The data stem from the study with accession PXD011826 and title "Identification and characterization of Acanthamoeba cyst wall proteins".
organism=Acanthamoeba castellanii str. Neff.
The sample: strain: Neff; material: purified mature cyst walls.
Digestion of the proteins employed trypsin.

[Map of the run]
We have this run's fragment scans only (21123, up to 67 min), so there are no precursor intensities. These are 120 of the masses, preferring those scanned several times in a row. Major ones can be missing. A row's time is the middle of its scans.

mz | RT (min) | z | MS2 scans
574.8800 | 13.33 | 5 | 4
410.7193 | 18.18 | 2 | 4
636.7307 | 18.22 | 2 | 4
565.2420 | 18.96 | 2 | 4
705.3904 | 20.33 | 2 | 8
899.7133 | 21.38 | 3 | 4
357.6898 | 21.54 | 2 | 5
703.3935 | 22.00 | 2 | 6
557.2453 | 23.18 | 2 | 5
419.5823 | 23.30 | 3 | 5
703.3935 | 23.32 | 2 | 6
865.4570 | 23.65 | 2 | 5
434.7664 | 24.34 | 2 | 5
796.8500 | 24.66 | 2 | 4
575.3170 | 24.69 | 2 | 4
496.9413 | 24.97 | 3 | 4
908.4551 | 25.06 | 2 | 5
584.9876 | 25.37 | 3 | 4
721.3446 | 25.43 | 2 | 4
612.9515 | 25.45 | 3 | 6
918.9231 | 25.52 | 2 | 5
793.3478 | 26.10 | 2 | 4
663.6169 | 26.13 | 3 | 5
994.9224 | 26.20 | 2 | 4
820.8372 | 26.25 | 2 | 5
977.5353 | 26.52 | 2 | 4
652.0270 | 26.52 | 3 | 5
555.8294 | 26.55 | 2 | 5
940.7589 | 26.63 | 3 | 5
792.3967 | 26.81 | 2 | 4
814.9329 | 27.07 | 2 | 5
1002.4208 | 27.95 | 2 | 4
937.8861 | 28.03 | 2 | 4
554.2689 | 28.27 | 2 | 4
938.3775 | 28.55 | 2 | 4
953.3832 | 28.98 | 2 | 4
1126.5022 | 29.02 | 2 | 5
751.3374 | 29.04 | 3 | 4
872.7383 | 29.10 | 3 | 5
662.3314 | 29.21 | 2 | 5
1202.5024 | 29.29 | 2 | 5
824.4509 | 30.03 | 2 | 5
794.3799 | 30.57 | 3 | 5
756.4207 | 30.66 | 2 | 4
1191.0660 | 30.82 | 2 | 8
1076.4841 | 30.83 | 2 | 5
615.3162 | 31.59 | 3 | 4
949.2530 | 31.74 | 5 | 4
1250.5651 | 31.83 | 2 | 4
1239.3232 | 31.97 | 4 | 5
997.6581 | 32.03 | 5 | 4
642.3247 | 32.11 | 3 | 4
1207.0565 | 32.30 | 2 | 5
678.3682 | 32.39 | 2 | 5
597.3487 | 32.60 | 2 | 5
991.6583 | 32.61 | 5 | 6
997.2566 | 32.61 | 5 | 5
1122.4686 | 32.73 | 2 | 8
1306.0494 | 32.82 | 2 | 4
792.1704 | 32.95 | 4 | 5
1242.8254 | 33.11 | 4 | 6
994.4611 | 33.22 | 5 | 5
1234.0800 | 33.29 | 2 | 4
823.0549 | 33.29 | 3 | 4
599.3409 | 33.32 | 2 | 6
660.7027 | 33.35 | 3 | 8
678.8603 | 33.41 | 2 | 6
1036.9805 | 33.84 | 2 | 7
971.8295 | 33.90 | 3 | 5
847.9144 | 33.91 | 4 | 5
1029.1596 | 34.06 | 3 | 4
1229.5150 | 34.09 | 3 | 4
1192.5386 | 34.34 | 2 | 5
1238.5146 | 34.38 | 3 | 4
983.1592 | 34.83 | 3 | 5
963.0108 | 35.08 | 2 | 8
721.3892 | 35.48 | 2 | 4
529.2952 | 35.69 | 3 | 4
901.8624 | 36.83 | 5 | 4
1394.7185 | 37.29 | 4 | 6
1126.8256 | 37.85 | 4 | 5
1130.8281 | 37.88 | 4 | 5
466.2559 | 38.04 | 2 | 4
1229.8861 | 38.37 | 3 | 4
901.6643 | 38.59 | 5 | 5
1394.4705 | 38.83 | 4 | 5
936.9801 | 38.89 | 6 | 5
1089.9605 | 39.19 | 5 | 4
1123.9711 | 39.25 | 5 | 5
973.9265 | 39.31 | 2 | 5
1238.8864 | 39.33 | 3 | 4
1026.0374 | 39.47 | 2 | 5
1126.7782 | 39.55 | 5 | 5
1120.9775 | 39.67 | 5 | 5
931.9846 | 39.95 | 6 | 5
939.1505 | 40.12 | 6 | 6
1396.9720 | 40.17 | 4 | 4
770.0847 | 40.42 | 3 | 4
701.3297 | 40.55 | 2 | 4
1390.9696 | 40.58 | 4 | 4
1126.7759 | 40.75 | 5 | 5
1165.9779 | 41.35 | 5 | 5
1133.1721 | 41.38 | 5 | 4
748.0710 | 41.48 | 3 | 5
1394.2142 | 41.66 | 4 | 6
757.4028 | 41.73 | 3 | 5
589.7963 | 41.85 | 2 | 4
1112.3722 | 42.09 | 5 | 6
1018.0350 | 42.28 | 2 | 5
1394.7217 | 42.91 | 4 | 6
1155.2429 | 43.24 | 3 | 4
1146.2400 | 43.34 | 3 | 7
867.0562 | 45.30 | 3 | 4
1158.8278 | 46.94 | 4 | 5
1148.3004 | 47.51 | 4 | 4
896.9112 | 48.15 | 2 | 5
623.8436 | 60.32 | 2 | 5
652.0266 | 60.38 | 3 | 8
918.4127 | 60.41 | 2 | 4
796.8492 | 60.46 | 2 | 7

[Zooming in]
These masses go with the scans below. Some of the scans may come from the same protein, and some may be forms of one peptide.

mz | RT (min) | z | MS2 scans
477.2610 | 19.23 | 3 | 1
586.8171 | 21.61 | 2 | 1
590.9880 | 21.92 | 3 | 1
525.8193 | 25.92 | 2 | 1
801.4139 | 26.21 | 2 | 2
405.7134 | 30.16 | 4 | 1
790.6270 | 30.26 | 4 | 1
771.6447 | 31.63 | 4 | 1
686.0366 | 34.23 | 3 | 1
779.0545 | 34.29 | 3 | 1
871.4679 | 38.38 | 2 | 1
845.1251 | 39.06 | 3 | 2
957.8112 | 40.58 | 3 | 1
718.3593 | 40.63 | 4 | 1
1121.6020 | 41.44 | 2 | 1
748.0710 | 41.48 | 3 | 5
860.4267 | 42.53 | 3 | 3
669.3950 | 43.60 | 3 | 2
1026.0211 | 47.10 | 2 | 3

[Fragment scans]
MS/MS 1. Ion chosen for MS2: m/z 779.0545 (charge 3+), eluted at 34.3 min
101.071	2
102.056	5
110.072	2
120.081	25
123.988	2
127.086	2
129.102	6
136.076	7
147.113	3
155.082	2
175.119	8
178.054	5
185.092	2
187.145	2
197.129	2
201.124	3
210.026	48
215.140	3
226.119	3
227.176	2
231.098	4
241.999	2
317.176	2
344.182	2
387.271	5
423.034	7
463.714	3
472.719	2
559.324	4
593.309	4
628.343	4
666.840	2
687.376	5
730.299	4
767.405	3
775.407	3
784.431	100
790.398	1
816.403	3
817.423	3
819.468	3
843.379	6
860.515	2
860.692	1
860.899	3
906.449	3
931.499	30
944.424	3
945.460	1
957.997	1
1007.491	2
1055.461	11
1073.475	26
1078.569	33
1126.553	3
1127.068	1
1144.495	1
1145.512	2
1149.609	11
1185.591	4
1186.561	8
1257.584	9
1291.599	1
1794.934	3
Leading candidate: NDKDQEITELAFFPQGDVLR
Confidence: 99%
Ions assigned: {"175.119": "y1", "387.271": "y3", "559.324": "y5", "687.376": "y6", "784.431": "y7", "931.499": "y8", "1078.569": "y9", "1149.609": "y10", "730.299": "b6", "843.379": "b7", "944.424": "b8", "472.719": "b8²⁺", "1073.475": "b9", "1186.561": "b10", "1257.584": "b11", "767.405": "y7-NH3", "463.714": "b8-H2O²⁺", "1055.461": "b9-H2O", "187.145": "internal IT-CO", "197.129": "internal IT-H2O", "215.140": "internal IT", "226.119": "internal PQ", "231.098": "internal TE", "344.182": "internal EIT", "101.071": "imm. Q", "102.056": "imm. E", "120.081": "imm. F"}

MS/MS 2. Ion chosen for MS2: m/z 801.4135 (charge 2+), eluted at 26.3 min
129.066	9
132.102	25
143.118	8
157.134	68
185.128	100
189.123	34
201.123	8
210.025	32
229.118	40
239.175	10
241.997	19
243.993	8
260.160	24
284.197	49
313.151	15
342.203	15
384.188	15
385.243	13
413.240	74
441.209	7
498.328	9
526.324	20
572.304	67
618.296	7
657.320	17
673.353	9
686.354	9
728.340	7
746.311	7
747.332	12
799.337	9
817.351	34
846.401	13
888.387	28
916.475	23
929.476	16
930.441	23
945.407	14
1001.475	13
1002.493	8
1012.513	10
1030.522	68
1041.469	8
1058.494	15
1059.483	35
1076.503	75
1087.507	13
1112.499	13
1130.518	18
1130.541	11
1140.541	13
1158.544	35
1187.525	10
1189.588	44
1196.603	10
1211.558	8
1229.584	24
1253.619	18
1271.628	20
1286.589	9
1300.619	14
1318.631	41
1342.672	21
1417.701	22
Leading candidate: AIVEIC(cam)KDTPSGAAGL
Confidence: 99%
Ions assigned: {"132.102": "y1", "189.123": "y2", "260.160": "y3", "572.304": "y7", "673.353": "y8", "916.475": "y10", "1076.503": "y11", "1189.588": "y12", "1318.631": "y13", "1417.701": "y14", "185.128": "b2", "284.197": "b3", "413.240": "b4", "526.324": "b5", "686.354": "b6", "929.476": "b8", "1030.522": "b9", "1271.628": "b12", "1342.672": "b13", "1058.494": "y11-H2O", "1059.483": "y11-NH3", "1300.619": "y13-H2O", "1012.513": "b9-H2O", "1196.603": "b11-H2O", "1253.619": "b12-H2O", "157.134": "a2", "385.243": "a4", "498.328": "a5", "129.066": "internal GA", "201.123": "internal VE-CO", "229.118": "internal VE", "313.151": "internal PSGA", "342.203": "internal IVE", "384.188": "internal PSGAA", "441.209": "internal PSGAAG"}

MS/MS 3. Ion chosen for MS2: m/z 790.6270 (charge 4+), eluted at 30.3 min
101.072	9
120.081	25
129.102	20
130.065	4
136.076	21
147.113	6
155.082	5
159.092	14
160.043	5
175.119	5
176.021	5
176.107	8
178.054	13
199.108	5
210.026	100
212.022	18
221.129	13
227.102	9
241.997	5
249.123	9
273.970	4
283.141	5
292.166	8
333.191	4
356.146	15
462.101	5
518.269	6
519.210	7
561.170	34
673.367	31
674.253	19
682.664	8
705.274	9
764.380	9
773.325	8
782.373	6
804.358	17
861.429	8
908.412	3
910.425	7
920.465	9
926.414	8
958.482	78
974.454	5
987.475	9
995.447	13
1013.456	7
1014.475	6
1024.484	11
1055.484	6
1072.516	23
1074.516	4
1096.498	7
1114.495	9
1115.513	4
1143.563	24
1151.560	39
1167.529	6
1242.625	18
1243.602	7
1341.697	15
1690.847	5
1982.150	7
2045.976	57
Leading candidate: FTYKPDSSSTPEEYWVVANPGMPDKWK
Confidence: 99%
Ions assigned: {"147.113": "y1", "333.191": "y2", "673.367": "y5", "861.429": "y7", "958.482": "y8", "1072.516": "y9", "1143.563": "y10", "1242.625": "y11", "1341.697": "y12", "1690.847": "y14", "2045.976": "y17", "682.664": "y17³⁺", "249.123": "b2", "926.414": "b8", "1013.456": "b9", "1114.495": "b10", "129.102": "y1-H2O", "1014.475": "y17-H2O²⁺", "908.412": "b8-H2O", "995.447": "b9-H2O", "1096.498": "b10-H2O", "221.129": "a2", "155.082": "internal PG", "199.108": "internal TP", "227.102": "internal PE", "283.141": "internal ANP", "292.166": "internal YK", "356.146": "internal PEE", "519.210": "internal PEEY", "804.358": "internal PEEYWV", "120.081": "imm. F", "136.076": "imm. Y", "159.092": "imm. W"}

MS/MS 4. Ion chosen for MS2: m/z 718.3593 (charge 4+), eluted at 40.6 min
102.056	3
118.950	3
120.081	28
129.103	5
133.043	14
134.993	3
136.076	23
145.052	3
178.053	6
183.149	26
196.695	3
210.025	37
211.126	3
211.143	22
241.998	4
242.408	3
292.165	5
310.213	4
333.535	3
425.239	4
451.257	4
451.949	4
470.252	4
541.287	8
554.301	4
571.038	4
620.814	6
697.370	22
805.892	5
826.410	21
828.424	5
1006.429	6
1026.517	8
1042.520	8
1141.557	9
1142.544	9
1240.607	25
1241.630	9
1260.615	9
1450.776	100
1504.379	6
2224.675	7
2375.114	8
Leading candidate: YKVYPIYDFAC(cam)PIVDSIEGVTHAGR
Confidence: 99%
Ions assigned: {"541.287": "y5", "697.370": "y7", "826.410": "y8", "470.252": "y9²⁺", "1026.517": "y10", "1141.557": "y11", "1240.607": "y12", "620.814": "y12²⁺", "1450.776": "y14", "805.892": "y15²⁺", "292.165": "b2", "554.301": "b4", "1042.520": "b8", "1260.615": "b10", "183.149": "internal PI-CO", "211.143": "internal PI", "310.213": "internal PIV", "425.239": "internal PIVD", "102.056": "imm. E", "120.081": "imm. F", "133.043": "imm. C(cam)", "136.076": "imm. Y"}

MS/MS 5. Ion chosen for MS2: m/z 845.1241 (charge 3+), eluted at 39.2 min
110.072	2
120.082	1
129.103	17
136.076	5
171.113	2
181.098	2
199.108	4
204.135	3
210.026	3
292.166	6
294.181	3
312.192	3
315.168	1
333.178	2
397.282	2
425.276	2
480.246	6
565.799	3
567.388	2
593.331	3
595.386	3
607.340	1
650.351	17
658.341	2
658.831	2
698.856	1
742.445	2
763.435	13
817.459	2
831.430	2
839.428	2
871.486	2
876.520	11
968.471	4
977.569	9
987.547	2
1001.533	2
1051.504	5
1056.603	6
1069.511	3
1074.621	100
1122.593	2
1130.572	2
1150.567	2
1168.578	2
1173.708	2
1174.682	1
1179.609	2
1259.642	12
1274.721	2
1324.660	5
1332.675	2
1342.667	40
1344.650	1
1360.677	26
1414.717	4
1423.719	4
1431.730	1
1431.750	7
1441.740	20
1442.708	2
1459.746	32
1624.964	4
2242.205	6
Leading candidate: no peptide assigned

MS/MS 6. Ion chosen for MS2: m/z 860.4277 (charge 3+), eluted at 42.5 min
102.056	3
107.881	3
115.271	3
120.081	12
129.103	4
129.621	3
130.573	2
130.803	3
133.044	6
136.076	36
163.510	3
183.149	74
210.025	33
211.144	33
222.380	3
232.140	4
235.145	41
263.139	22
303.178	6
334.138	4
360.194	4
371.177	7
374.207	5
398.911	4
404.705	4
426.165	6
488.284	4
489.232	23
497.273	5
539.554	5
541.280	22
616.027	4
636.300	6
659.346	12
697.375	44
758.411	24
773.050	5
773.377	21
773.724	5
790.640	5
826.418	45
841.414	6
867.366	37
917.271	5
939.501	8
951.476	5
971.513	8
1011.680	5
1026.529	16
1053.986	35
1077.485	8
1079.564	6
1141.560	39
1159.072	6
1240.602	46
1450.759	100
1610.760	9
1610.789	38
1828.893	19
Compared with scan 4, this peptide measures about 291.15 Da lighter. Shared peaks include scan 4's y5, y7, y8, y10, y11 and y14.
Leading candidate: VYPIYDFAC(cam)PIVDSIEGVTHAGR
Confidence: 99%
Ions assigned: {"232.140": "y2", "303.178": "y3", "541.280": "y5", "697.375": "y7", "826.418": "y8", "939.501": "y9", "1026.529": "y10", "1141.560": "y11", "1450.759": "y14", "1610.789": "y15", "841.414": "y16²⁺", "1828.893": "y17", "1053.986": "y19²⁺", "1159.072": "y21²⁺", "773.050": "y21³⁺", "1240.602": "y22²⁺", "263.139": "b2", "360.194": "b3", "404.705": "y8-H2O²⁺", "951.476": "b8-H2O", "235.145": "a2", "183.149": "internal PI-CO", "211.144": "internal PI", "334.138": "internal DFA", "371.177": "internal C(cam)PI", "374.207": "internal YPI", "426.165": "internal YDF", "489.232": "internal PIYD", "636.300": "internal PIYDF", "102.056": "imm. E", "120.081": "imm. F", "133.044": "imm. C(cam)", "136.076": "imm. Y"}

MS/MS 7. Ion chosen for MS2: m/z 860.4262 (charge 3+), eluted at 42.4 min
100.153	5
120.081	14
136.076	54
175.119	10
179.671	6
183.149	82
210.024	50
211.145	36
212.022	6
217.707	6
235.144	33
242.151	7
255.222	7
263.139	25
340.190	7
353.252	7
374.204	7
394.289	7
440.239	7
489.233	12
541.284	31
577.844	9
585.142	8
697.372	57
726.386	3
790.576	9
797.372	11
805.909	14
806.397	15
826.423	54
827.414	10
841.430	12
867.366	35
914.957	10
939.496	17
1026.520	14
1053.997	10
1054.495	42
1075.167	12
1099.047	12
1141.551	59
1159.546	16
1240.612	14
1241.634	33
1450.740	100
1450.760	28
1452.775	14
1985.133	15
Same precursor as scan 6 and at about the same time. Shared peaks include that scan's y7, y8, y9, y10, y11, y14, y16²⁺ and y19²⁺.
Leading candidate: VYPIYDFAC(cam)PIVDSIEGVTHAGR
Confidence: 99%
Ions assigned: {"175.119": "y1", "440.239": "y4", "541.284": "y5", "697.372": "y7", "826.423": "y8", "939.496": "y9", "1026.520": "y10", "1141.551": "y11", "1240.612": "y12", "1450.760": "y14", "805.909": "y15²⁺", "841.430": "y16²⁺", "914.957": "y17²⁺", "1053.997": "y19²⁺", "263.139": "b2", "340.190": "y7-H2O²⁺", "235.144": "a2", "183.149": "internal PI-CO", "211.145": "internal PI", "374.204": "internal YPI", "489.233": "internal PIYD", "120.081": "imm. F", "136.076": "imm. Y"}

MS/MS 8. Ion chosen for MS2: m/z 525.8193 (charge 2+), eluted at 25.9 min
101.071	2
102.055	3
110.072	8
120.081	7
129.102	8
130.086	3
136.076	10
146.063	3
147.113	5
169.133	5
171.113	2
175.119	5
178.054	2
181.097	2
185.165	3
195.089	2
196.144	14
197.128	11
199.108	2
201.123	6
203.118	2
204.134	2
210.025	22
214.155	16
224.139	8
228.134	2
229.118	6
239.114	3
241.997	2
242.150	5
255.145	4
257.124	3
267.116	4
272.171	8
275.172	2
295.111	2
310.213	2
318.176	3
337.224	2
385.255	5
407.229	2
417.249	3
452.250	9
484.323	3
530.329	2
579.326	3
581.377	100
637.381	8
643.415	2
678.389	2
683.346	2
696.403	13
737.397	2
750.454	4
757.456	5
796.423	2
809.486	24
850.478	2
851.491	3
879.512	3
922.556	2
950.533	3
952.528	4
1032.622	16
Leading candidate: QIIDPVIPR
Confidence: 99%
Ions assigned: {"175.119": "y1", "272.171": "y2", "385.255": "y3", "484.323": "y4", "581.377": "y5", "696.403": "y6", "809.486": "y7", "242.150": "b2", "255.145": "y2-NH3", "678.389": "y6-H2O", "224.139": "b2-H2O", "337.224": "b3-H2O", "452.250": "b4-H2O", "101.071": "a1", "214.155": "a2", "169.133": "internal PV-CO", "197.128": "internal PV", "201.123": "internal ID-CO", "229.118": "internal ID", "310.213": "internal PVI"}

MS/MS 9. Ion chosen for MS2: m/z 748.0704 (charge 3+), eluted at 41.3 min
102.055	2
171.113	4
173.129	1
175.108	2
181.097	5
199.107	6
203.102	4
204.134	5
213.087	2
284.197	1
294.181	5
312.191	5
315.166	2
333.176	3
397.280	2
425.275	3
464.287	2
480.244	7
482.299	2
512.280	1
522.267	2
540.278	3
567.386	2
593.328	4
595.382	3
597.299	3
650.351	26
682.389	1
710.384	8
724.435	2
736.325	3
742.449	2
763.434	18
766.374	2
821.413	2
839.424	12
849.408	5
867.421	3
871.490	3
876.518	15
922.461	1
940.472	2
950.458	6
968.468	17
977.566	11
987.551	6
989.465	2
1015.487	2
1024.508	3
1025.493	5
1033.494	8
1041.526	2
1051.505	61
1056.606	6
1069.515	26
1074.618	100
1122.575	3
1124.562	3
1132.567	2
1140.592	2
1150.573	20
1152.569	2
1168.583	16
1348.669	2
Leading candidate: no reliable match

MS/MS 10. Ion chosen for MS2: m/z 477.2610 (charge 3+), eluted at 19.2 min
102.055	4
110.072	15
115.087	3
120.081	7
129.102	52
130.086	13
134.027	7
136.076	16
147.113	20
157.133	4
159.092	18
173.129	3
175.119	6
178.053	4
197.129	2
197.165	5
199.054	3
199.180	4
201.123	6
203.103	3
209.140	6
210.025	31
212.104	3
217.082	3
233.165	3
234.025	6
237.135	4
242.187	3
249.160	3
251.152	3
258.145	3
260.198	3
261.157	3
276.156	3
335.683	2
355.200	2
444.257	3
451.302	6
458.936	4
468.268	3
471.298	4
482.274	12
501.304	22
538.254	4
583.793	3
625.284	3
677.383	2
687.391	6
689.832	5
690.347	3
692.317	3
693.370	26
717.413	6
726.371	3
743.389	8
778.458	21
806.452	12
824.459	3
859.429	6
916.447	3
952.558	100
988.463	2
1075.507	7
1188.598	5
Leading candidate: KILSEGDWPKEK
Confidence: 99%
Ions assigned: {"147.113": "y1", "276.156": "y2", "501.304": "y4", "251.152": "y4²⁺", "687.391": "y5", "859.429": "y7", "988.463": "y8", "1075.507": "y9", "538.254": "y9²⁺", "1188.598": "y10", "242.187": "b2", "743.389": "b7", "129.102": "y1-H2O", "130.086": "y1-NH3", "258.145": "y2-H2O", "335.683": "y5-NH3²⁺", "726.371": "b7-NH3", "355.200": "internal PKE", "102.055": "imm. E", "159.092": "imm. W"}

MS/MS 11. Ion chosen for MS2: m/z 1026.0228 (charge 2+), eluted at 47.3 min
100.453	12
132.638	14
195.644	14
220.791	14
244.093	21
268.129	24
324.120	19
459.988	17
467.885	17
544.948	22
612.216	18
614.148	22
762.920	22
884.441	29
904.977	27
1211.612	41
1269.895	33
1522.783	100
Leading candidate: QDPSTPLTDVLQSFDIFK
Confidence: 60%
Ions assigned: {"884.441": "y7", "1211.612": "y10", "244.093": "b2", "324.120": "b3-NH3"}

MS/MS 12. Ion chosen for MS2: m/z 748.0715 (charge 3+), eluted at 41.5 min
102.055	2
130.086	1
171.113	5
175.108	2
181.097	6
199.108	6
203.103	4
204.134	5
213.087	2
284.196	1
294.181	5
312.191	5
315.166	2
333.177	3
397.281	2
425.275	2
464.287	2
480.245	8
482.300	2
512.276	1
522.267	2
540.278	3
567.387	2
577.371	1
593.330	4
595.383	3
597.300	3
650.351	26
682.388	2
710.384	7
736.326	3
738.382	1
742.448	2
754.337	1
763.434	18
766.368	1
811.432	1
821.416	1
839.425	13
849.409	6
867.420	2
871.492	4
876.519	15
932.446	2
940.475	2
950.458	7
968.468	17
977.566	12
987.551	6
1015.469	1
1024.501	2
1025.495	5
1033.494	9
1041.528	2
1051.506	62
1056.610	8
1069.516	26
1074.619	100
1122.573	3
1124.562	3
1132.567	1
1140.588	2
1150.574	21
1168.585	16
Leading candidate: no peptide assigned

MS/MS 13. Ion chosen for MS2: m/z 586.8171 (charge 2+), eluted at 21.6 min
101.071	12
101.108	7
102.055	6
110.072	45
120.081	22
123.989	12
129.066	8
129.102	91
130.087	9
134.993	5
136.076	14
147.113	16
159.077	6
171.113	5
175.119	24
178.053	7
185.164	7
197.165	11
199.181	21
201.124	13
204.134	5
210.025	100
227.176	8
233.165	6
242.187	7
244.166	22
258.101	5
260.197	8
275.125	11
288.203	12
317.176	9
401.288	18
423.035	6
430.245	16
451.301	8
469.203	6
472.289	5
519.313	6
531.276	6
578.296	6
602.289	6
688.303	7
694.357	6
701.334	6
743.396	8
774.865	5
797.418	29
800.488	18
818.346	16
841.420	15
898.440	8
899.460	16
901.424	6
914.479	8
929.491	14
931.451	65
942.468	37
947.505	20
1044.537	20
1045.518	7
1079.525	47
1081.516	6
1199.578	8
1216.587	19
Against scan 10, the neutral mass is about 257.14 Da lighter. Recurring here: scan 10's b2, b7 and y1. Shifted by that mass: that scan's y4 to 244.166 (y2 here), y5 to 430.245 (y3 here), y7 to 602.289 (y5 here), y10 to 931.451 (y8 here).
Leading candidate: KILSEGDWPK
Confidence: 99%
Ions assigned: {"147.113": "y1", "244.166": "y2", "430.245": "y3", "602.289": "y5", "931.451": "y8", "1044.537": "y9", "242.187": "b2", "743.396": "b7", "129.102": "y1-H2O", "130.087": "y1-NH3", "101.108": "a1", "102.055": "imm. E"}

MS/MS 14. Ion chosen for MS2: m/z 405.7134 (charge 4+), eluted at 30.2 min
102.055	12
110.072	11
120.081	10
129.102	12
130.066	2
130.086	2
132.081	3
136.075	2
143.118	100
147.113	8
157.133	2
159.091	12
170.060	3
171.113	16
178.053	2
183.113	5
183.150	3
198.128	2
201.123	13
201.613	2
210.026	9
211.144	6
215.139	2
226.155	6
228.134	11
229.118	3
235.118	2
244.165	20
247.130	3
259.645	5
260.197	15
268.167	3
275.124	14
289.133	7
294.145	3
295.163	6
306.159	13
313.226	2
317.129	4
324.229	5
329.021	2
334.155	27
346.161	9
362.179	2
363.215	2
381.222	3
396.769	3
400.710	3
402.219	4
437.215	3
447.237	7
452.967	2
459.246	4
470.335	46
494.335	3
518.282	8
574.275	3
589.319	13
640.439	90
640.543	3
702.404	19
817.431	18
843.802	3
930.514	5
Leading candidate: WFLENLDLAHHPK
Confidence: 99%
Ions assigned: {"147.113": "y1", "244.165": "y2", "381.222": "y3", "518.282": "y4", "259.645": "y4²⁺", "589.319": "y5", "295.163": "y5²⁺", "702.404": "y6", "817.431": "y7", "930.514": "y8", "334.155": "b2", "447.237": "b3", "129.102": "y1-H2O", "130.086": "y1-NH3", "226.155": "y2-H2O", "363.215": "y3-H2O", "400.710": "y7-NH3²⁺", "306.159": "a2", "346.161": "internal AHH", "437.215": "internal DLAH", "459.246": "internal LAHH", "102.055": "imm. E", "110.072": "imm. H", "120.081": "imm. F", "159.091": "imm. W"}

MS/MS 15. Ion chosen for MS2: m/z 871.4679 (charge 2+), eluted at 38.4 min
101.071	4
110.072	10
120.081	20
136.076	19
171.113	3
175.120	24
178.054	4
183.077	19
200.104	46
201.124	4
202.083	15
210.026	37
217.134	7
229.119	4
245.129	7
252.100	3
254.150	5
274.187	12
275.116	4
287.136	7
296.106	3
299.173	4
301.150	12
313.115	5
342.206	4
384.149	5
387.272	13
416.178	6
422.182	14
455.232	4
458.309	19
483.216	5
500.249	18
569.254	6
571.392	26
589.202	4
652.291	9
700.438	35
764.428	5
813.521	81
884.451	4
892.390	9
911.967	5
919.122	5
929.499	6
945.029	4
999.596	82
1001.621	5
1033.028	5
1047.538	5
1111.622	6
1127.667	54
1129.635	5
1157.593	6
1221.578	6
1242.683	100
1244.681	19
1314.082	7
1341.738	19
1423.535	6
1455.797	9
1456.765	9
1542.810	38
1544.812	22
Leading candidate: AQSNVDQWLELALVR
Confidence: 99%
Ions assigned: {"175.120": "y1", "274.187": "y2", "387.272": "y3", "458.309": "y4", "571.392": "y5", "700.438": "y6", "813.521": "y7", "999.596": "y8", "1127.667": "y9", "1242.683": "y10", "1341.738": "y11", "1455.797": "y12", "1542.810": "y13", "200.104": "b2", "287.136": "b3", "500.249": "b5", "183.077": "b2-NH3", "384.149": "b4-NH3", "483.216": "b5-NH3", "202.083": "internal SN", "301.150": "internal SNV", "416.178": "internal SNVD", "101.071": "imm. Q"}

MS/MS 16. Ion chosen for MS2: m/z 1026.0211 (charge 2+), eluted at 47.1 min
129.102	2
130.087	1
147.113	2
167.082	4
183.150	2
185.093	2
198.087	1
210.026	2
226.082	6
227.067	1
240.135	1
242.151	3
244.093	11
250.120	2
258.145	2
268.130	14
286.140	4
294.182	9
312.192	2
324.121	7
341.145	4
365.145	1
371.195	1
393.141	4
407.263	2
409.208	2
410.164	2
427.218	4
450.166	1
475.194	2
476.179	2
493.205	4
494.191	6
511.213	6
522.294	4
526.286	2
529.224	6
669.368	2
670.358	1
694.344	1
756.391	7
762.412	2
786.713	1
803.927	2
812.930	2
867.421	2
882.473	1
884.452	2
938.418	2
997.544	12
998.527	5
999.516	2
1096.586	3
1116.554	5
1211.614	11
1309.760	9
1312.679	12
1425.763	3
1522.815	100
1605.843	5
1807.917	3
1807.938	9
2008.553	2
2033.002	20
Leading candidate: QDPSTPLTDVLQSFDIFK
Confidence: 99%
Ions assigned: {"147.113": "y1", "294.182": "y2", "407.263": "y3", "522.294": "y4", "669.368": "y5", "756.391": "y6", "884.452": "y7", "997.544": "y8", "1096.586": "y9", "1211.614": "y10", "1312.679": "y11", "1425.763": "y12", "1522.815": "y13", "1807.938": "y16", "244.093": "b2", "341.145": "b3", "529.224": "b5", "129.102": "y1-H2O", "130.087": "y1-NH3", "867.421": "y7-NH3", "1605.843": "y14-H2O", "803.927": "y14-NH3²⁺", "226.082": "b2-H2O", "227.067": "b2-NH3", "324.121": "b3-NH3", "410.164": "b4-H2O", "511.213": "b5-H2O", "938.418": "b9-NH3", "167.082": "internal PS-H2O", "185.093": "internal PS", "242.151": "internal LQ", "268.130": "internal PST-H2O", "286.140": "internal PST", "312.192": "internal TPL", "427.218": "internal PLTD", "526.286": "internal PLTDV"}

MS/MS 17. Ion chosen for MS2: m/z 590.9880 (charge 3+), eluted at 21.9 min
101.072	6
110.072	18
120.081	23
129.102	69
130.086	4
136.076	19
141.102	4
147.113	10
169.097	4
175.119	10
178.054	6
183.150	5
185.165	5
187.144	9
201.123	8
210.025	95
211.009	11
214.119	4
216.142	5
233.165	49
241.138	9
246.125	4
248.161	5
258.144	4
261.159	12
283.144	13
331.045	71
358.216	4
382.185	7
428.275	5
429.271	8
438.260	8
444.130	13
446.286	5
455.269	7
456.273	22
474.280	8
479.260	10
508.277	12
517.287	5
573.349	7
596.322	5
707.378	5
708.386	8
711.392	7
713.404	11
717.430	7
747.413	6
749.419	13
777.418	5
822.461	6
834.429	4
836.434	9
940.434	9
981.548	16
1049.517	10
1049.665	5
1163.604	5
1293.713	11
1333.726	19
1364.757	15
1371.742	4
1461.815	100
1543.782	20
Leading candidate: KVPFHLTNGPATPYTK
Confidence: 85%
Ions assigned: {"147.113": "y1", "248.161": "y2", "508.277": "y4", "777.418": "y7", "834.429": "y8", "1049.517": "y10", "1543.782": "y14", "129.102": "y1-H2O", "130.086": "y1-NH3", "246.125": "y4-NH3²⁺", "455.269": "b4-NH3", "110.072": "imm. H", "120.081": "imm. F", "136.076": "imm. Y"}

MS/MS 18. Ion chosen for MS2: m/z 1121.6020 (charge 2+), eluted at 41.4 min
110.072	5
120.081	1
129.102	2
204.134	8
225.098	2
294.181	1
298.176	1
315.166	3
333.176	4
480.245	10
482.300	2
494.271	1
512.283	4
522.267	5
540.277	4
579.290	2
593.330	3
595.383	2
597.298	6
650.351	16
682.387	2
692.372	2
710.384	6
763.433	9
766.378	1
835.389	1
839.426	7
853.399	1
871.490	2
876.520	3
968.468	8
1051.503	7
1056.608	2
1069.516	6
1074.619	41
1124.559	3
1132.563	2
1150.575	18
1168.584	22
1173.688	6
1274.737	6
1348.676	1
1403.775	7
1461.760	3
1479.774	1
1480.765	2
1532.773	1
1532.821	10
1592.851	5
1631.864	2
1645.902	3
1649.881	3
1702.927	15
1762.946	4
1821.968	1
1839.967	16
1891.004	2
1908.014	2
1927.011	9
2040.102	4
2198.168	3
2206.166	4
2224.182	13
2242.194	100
Leading candidate: unassigned

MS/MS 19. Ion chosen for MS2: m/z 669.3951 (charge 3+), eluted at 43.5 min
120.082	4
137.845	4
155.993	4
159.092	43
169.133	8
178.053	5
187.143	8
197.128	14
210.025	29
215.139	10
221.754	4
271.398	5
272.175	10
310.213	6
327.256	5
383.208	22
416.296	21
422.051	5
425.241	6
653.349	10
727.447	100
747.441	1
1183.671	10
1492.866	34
Leading candidate: LTWLPVIDDLIPVDLRK
Confidence: 90%
Ions assigned: {"416.296": "y3", "727.447": "y6", "1183.671": "y10", "1492.866": "y13", "215.139": "b2", "197.128": "b2-H2O", "383.208": "b3-H2O", "187.143": "a2", "310.213": "internal LPV", "425.241": "internal PVID", "653.349": "internal PVIDDL", "159.092": "imm. W"}

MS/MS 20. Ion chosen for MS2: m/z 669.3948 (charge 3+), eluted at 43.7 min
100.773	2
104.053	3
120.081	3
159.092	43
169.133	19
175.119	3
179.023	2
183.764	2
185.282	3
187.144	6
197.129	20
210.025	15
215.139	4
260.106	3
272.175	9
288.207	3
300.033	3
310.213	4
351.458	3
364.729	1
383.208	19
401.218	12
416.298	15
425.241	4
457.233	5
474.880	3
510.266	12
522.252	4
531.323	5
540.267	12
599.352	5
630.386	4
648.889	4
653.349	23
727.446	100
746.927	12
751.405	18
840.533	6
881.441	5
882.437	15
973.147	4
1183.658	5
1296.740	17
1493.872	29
The same precursor as scan 19 and at about the same time. Shared peaks include that scan's b2, y3, y6 and y10.
Leading candidate: LTWLPVIDDLIPVDLRK
Confidence: 99%
Ions assigned: {"416.298": "y3", "531.323": "y4", "630.386": "y5", "727.446": "y6", "840.533": "y7", "1183.658": "y10", "1296.740": "y11", "648.889": "y11²⁺", "746.927": "y13²⁺", "215.139": "b2", "401.218": "b3", "197.129": "b2-H2O", "383.208": "b3-H2O", "187.144": "a2", "310.213": "internal LPV", "425.241": "internal PVID", "540.267": "internal PVIDD", "653.349": "internal PVIDDL", "159.092": "imm. W"}

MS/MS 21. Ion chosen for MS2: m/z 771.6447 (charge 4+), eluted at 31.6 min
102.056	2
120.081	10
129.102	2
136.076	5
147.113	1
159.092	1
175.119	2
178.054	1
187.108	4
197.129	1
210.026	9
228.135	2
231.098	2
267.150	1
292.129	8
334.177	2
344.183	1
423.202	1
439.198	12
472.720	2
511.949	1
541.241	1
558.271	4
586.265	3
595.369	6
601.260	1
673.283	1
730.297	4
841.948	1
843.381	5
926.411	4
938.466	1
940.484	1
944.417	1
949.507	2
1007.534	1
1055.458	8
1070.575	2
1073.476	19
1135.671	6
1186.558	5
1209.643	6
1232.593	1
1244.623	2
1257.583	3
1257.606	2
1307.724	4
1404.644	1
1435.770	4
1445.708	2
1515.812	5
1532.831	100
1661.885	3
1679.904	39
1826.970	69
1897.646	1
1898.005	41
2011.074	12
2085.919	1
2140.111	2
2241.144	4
Relative to scan 1, this peptide measures about 748.41 Da heavier. Shared peaks include that scan's b6, b7, b8, b8²⁺, b9, b10, b11 and y1. Shifted by that mass: that scan's y3 to 1135.671 (y10 here), y5 to 1307.724 (y12 here), y6 to 1435.770 (y13 here), y7 to 1532.831 (y14 here), y8 to 1679.904 (y15 here).
Leading candidate: NDKDQEITELAFFPQGDVLRGDHVIAR
Confidence: 99%
Ions assigned: {"175.119": "y1", "595.369": "y5", "1135.671": "y10", "1307.724": "y12", "1435.770": "y13", "1532.831": "y14", "1679.904": "y15", "1826.970": "y16", "1898.005": "y17", "949.507": "y17²⁺", "2011.074": "y18", "2140.111": "y19", "1070.575": "y19²⁺", "2241.144": "y20", "601.260": "b5", "730.297": "b6", "843.381": "b7", "944.417": "b8", "472.720": "b8²⁺", "1073.476": "b9", "1186.558": "b10", "1257.606": "b11", "1404.644": "b12", "1515.812": "y14-NH3", "1661.885": "y15-H2O", "940.484": "y17-H2O²⁺", "292.129": "b5-H2O²⁺", "926.411": "b8-H2O", "1055.458": "b9-H2O", "231.098": "internal TE", "344.183": "internal EIT", "102.056": "imm. E", "120.081": "imm. F"}

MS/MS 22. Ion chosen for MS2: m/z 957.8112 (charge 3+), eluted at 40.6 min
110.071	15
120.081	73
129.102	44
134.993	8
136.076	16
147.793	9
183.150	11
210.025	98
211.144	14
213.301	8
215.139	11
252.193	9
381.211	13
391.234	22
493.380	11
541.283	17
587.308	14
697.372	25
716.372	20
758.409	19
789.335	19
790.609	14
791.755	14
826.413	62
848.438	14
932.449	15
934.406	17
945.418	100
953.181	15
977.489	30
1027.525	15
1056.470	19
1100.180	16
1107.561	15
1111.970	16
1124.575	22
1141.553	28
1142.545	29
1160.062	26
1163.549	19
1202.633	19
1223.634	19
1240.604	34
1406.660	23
Leading candidate: YKVYPIYDFAC(cam)PIVDSIEGVTHAGR with an M+1 precursor
Confidence: 90%
Ions assigned: {"541.283": "y5", "697.372": "y7", "826.413": "y8", "1141.553": "y11", "391.234": "b3", "110.071": "imm. H", "120.081": "imm. F", "136.076": "imm. Y"}

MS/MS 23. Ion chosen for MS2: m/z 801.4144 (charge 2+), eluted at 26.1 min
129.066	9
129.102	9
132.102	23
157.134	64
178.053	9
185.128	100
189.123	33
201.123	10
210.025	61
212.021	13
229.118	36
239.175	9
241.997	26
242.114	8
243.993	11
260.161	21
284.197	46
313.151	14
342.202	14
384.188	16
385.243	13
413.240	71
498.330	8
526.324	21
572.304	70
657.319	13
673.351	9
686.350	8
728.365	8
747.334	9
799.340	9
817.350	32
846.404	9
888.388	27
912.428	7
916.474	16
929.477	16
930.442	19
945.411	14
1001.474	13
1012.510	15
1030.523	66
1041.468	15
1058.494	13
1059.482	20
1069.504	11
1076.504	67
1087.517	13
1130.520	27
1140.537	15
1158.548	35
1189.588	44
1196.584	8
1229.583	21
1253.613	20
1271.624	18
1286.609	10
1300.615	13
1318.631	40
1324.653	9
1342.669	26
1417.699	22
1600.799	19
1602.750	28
Same precursor as scan 2 and at about the same time. The peaks in common include scan 2's y3, y7, y8, y10, y11, y12, y13 and y14.
Leading candidate: AIVEIC(cam)KDTPSGAAGL
Confidence: 99%
Ions assigned: {"132.102": "y1", "189.123": "y2", "260.161": "y3", "572.304": "y7", "673.351": "y8", "916.474": "y10", "1076.504": "y11", "1189.588": "y12", "1318.631": "y13", "1417.699": "y14", "185.128": "b2", "284.197": "b3", "413.240": "b4", "526.324": "b5", "686.350": "b6", "929.477": "b8", "1030.523": "b9", "1271.624": "b12", "1342.669": "b13", "1058.494": "y11-H2O", "1059.482": "y11-NH3", "1300.615": "y13-H2O", "1012.510": "b9-H2O", "1253.613": "b12-H2O", "1324.653": "b13-H2O", "157.134": "a2", "385.243": "a4", "498.330": "a5", "129.066": "internal GA", "201.123": "internal VE-CO", "229.118": "internal VE", "242.114": "internal PSG", "313.151": "internal PSGA", "342.202": "internal IVE", "384.188": "internal PSGAA"}

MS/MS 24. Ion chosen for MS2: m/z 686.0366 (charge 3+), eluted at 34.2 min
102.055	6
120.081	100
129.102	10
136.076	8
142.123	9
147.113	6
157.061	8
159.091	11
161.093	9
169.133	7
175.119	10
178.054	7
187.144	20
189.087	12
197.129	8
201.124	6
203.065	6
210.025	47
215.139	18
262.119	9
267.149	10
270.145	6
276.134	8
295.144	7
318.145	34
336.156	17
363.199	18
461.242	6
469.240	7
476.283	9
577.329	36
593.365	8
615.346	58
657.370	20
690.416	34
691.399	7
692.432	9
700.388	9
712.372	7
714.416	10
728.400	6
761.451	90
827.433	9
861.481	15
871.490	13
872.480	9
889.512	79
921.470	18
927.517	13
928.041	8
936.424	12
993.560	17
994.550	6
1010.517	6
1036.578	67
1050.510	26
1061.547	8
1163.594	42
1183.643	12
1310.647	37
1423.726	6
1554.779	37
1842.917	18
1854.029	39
Leading candidate: SDPPLTALVTAEFVPQDKK
Confidence: 90%
Ions assigned: {"147.113": "y1", "615.346": "y5", "714.416": "y6", "861.481": "y7", "1061.547": "y9", "1854.029": "y17", "927.517": "y17²⁺", "203.065": "b2", "129.102": "y1-H2O", "1423.726": "b14-H2O", "469.240": "internal PQDK", "593.365": "internal PPLTAL", "102.055": "imm. E", "120.081": "imm. F"}

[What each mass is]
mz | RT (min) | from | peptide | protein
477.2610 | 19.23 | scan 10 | KILSEGDWPKEK | Shwachman-Bodian-Diamond syndrome (SBDS) protein (L8GUQ9)
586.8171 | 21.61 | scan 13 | KILSEGDWPK | Shwachman-Bodian-Diamond syndrome (SBDS) protein (L8GUQ9)
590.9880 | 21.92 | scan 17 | KVPFHLTNGPATPYTK | glutamate--tRNA ligase (L8GWR8)
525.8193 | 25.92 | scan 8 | QIIDPVIPR | glutamate--tRNA ligase (L8GWR8)
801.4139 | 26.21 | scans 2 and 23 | AIVEIC(cam)KDTPSGAAGL | Oxidoreductase, zincbinding dehydrogenase superfamily protein (L8GYF9)
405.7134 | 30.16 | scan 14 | WFLENLDLAHHPK | glutamate--tRNA ligase (L8GWR8)
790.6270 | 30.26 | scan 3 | FTYKPDSSSTPEEYWVVANPGMPDKWK | Shwachman-Bodian-Diamond syndrome (SBDS) protein (L8GUQ9)
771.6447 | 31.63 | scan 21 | NDKDQEITELAFFPQGDVLRGDHVIAR | glutamate--tRNA ligase (L8GWR8)
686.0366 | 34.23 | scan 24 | SDPPLTALVTAEFVPQDKK | glutamate--tRNA ligase (L8GWR8)
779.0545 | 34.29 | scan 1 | NDKDQEITELAFFPQGDVLR | glutamate--tRNA ligase (L8GWR8)
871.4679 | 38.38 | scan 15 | AQSNVDQWLELALVR | glutamate--tRNA ligase (L8GWR8)
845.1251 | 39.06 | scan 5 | no label | -
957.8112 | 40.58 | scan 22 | YKVYPIYDFAC(cam)PIVDSIEGVTHAGR with an M+1 precursor | glutamate--tRNA ligase (L8GWR8)
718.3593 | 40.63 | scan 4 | YKVYPIYDFAC(cam)PIVDSIEGVTHAGR | glutamate--tRNA ligase (L8GWR8)
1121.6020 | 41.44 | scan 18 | no label | -
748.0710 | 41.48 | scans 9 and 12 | no label | -
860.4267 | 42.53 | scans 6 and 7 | VYPIYDFAC(cam)PIVDSIEGVTHAGR | glutamate--tRNA ligase (L8GWR8)
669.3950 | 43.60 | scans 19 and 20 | LTWLPVIDDLIPVDLRK | glutamate--tRNA ligase (L8GWR8)
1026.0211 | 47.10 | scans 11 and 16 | QDPSTPLTDVLQSFDIFK | Shwachman-Bodian-Diamond syndrome (SBDS) protein (L8GUQ9)

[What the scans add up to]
- Scans 1, 4, 6, 7, 8, 14, 15, 17, 19, 20, 21, 22 and 24: 10 peptides of glutamate--tRNA ligase (ACA1_132360, L8GWR8). These scans cover residues 10-28, 37-63, 81-95, 391-415, 428-440, 519-527, 536-551 and 630-646 of its 755 residues.
- Scans 3, 10, 13 and 16: 4 peptides of Shwachman-Bodian-Diamond syndrome (SBDS) protein (ACA1_204560, L8GUQ9). These scans cover residues 9-53 and 81-92 of its 109 residues. Scan 11 may belong here too.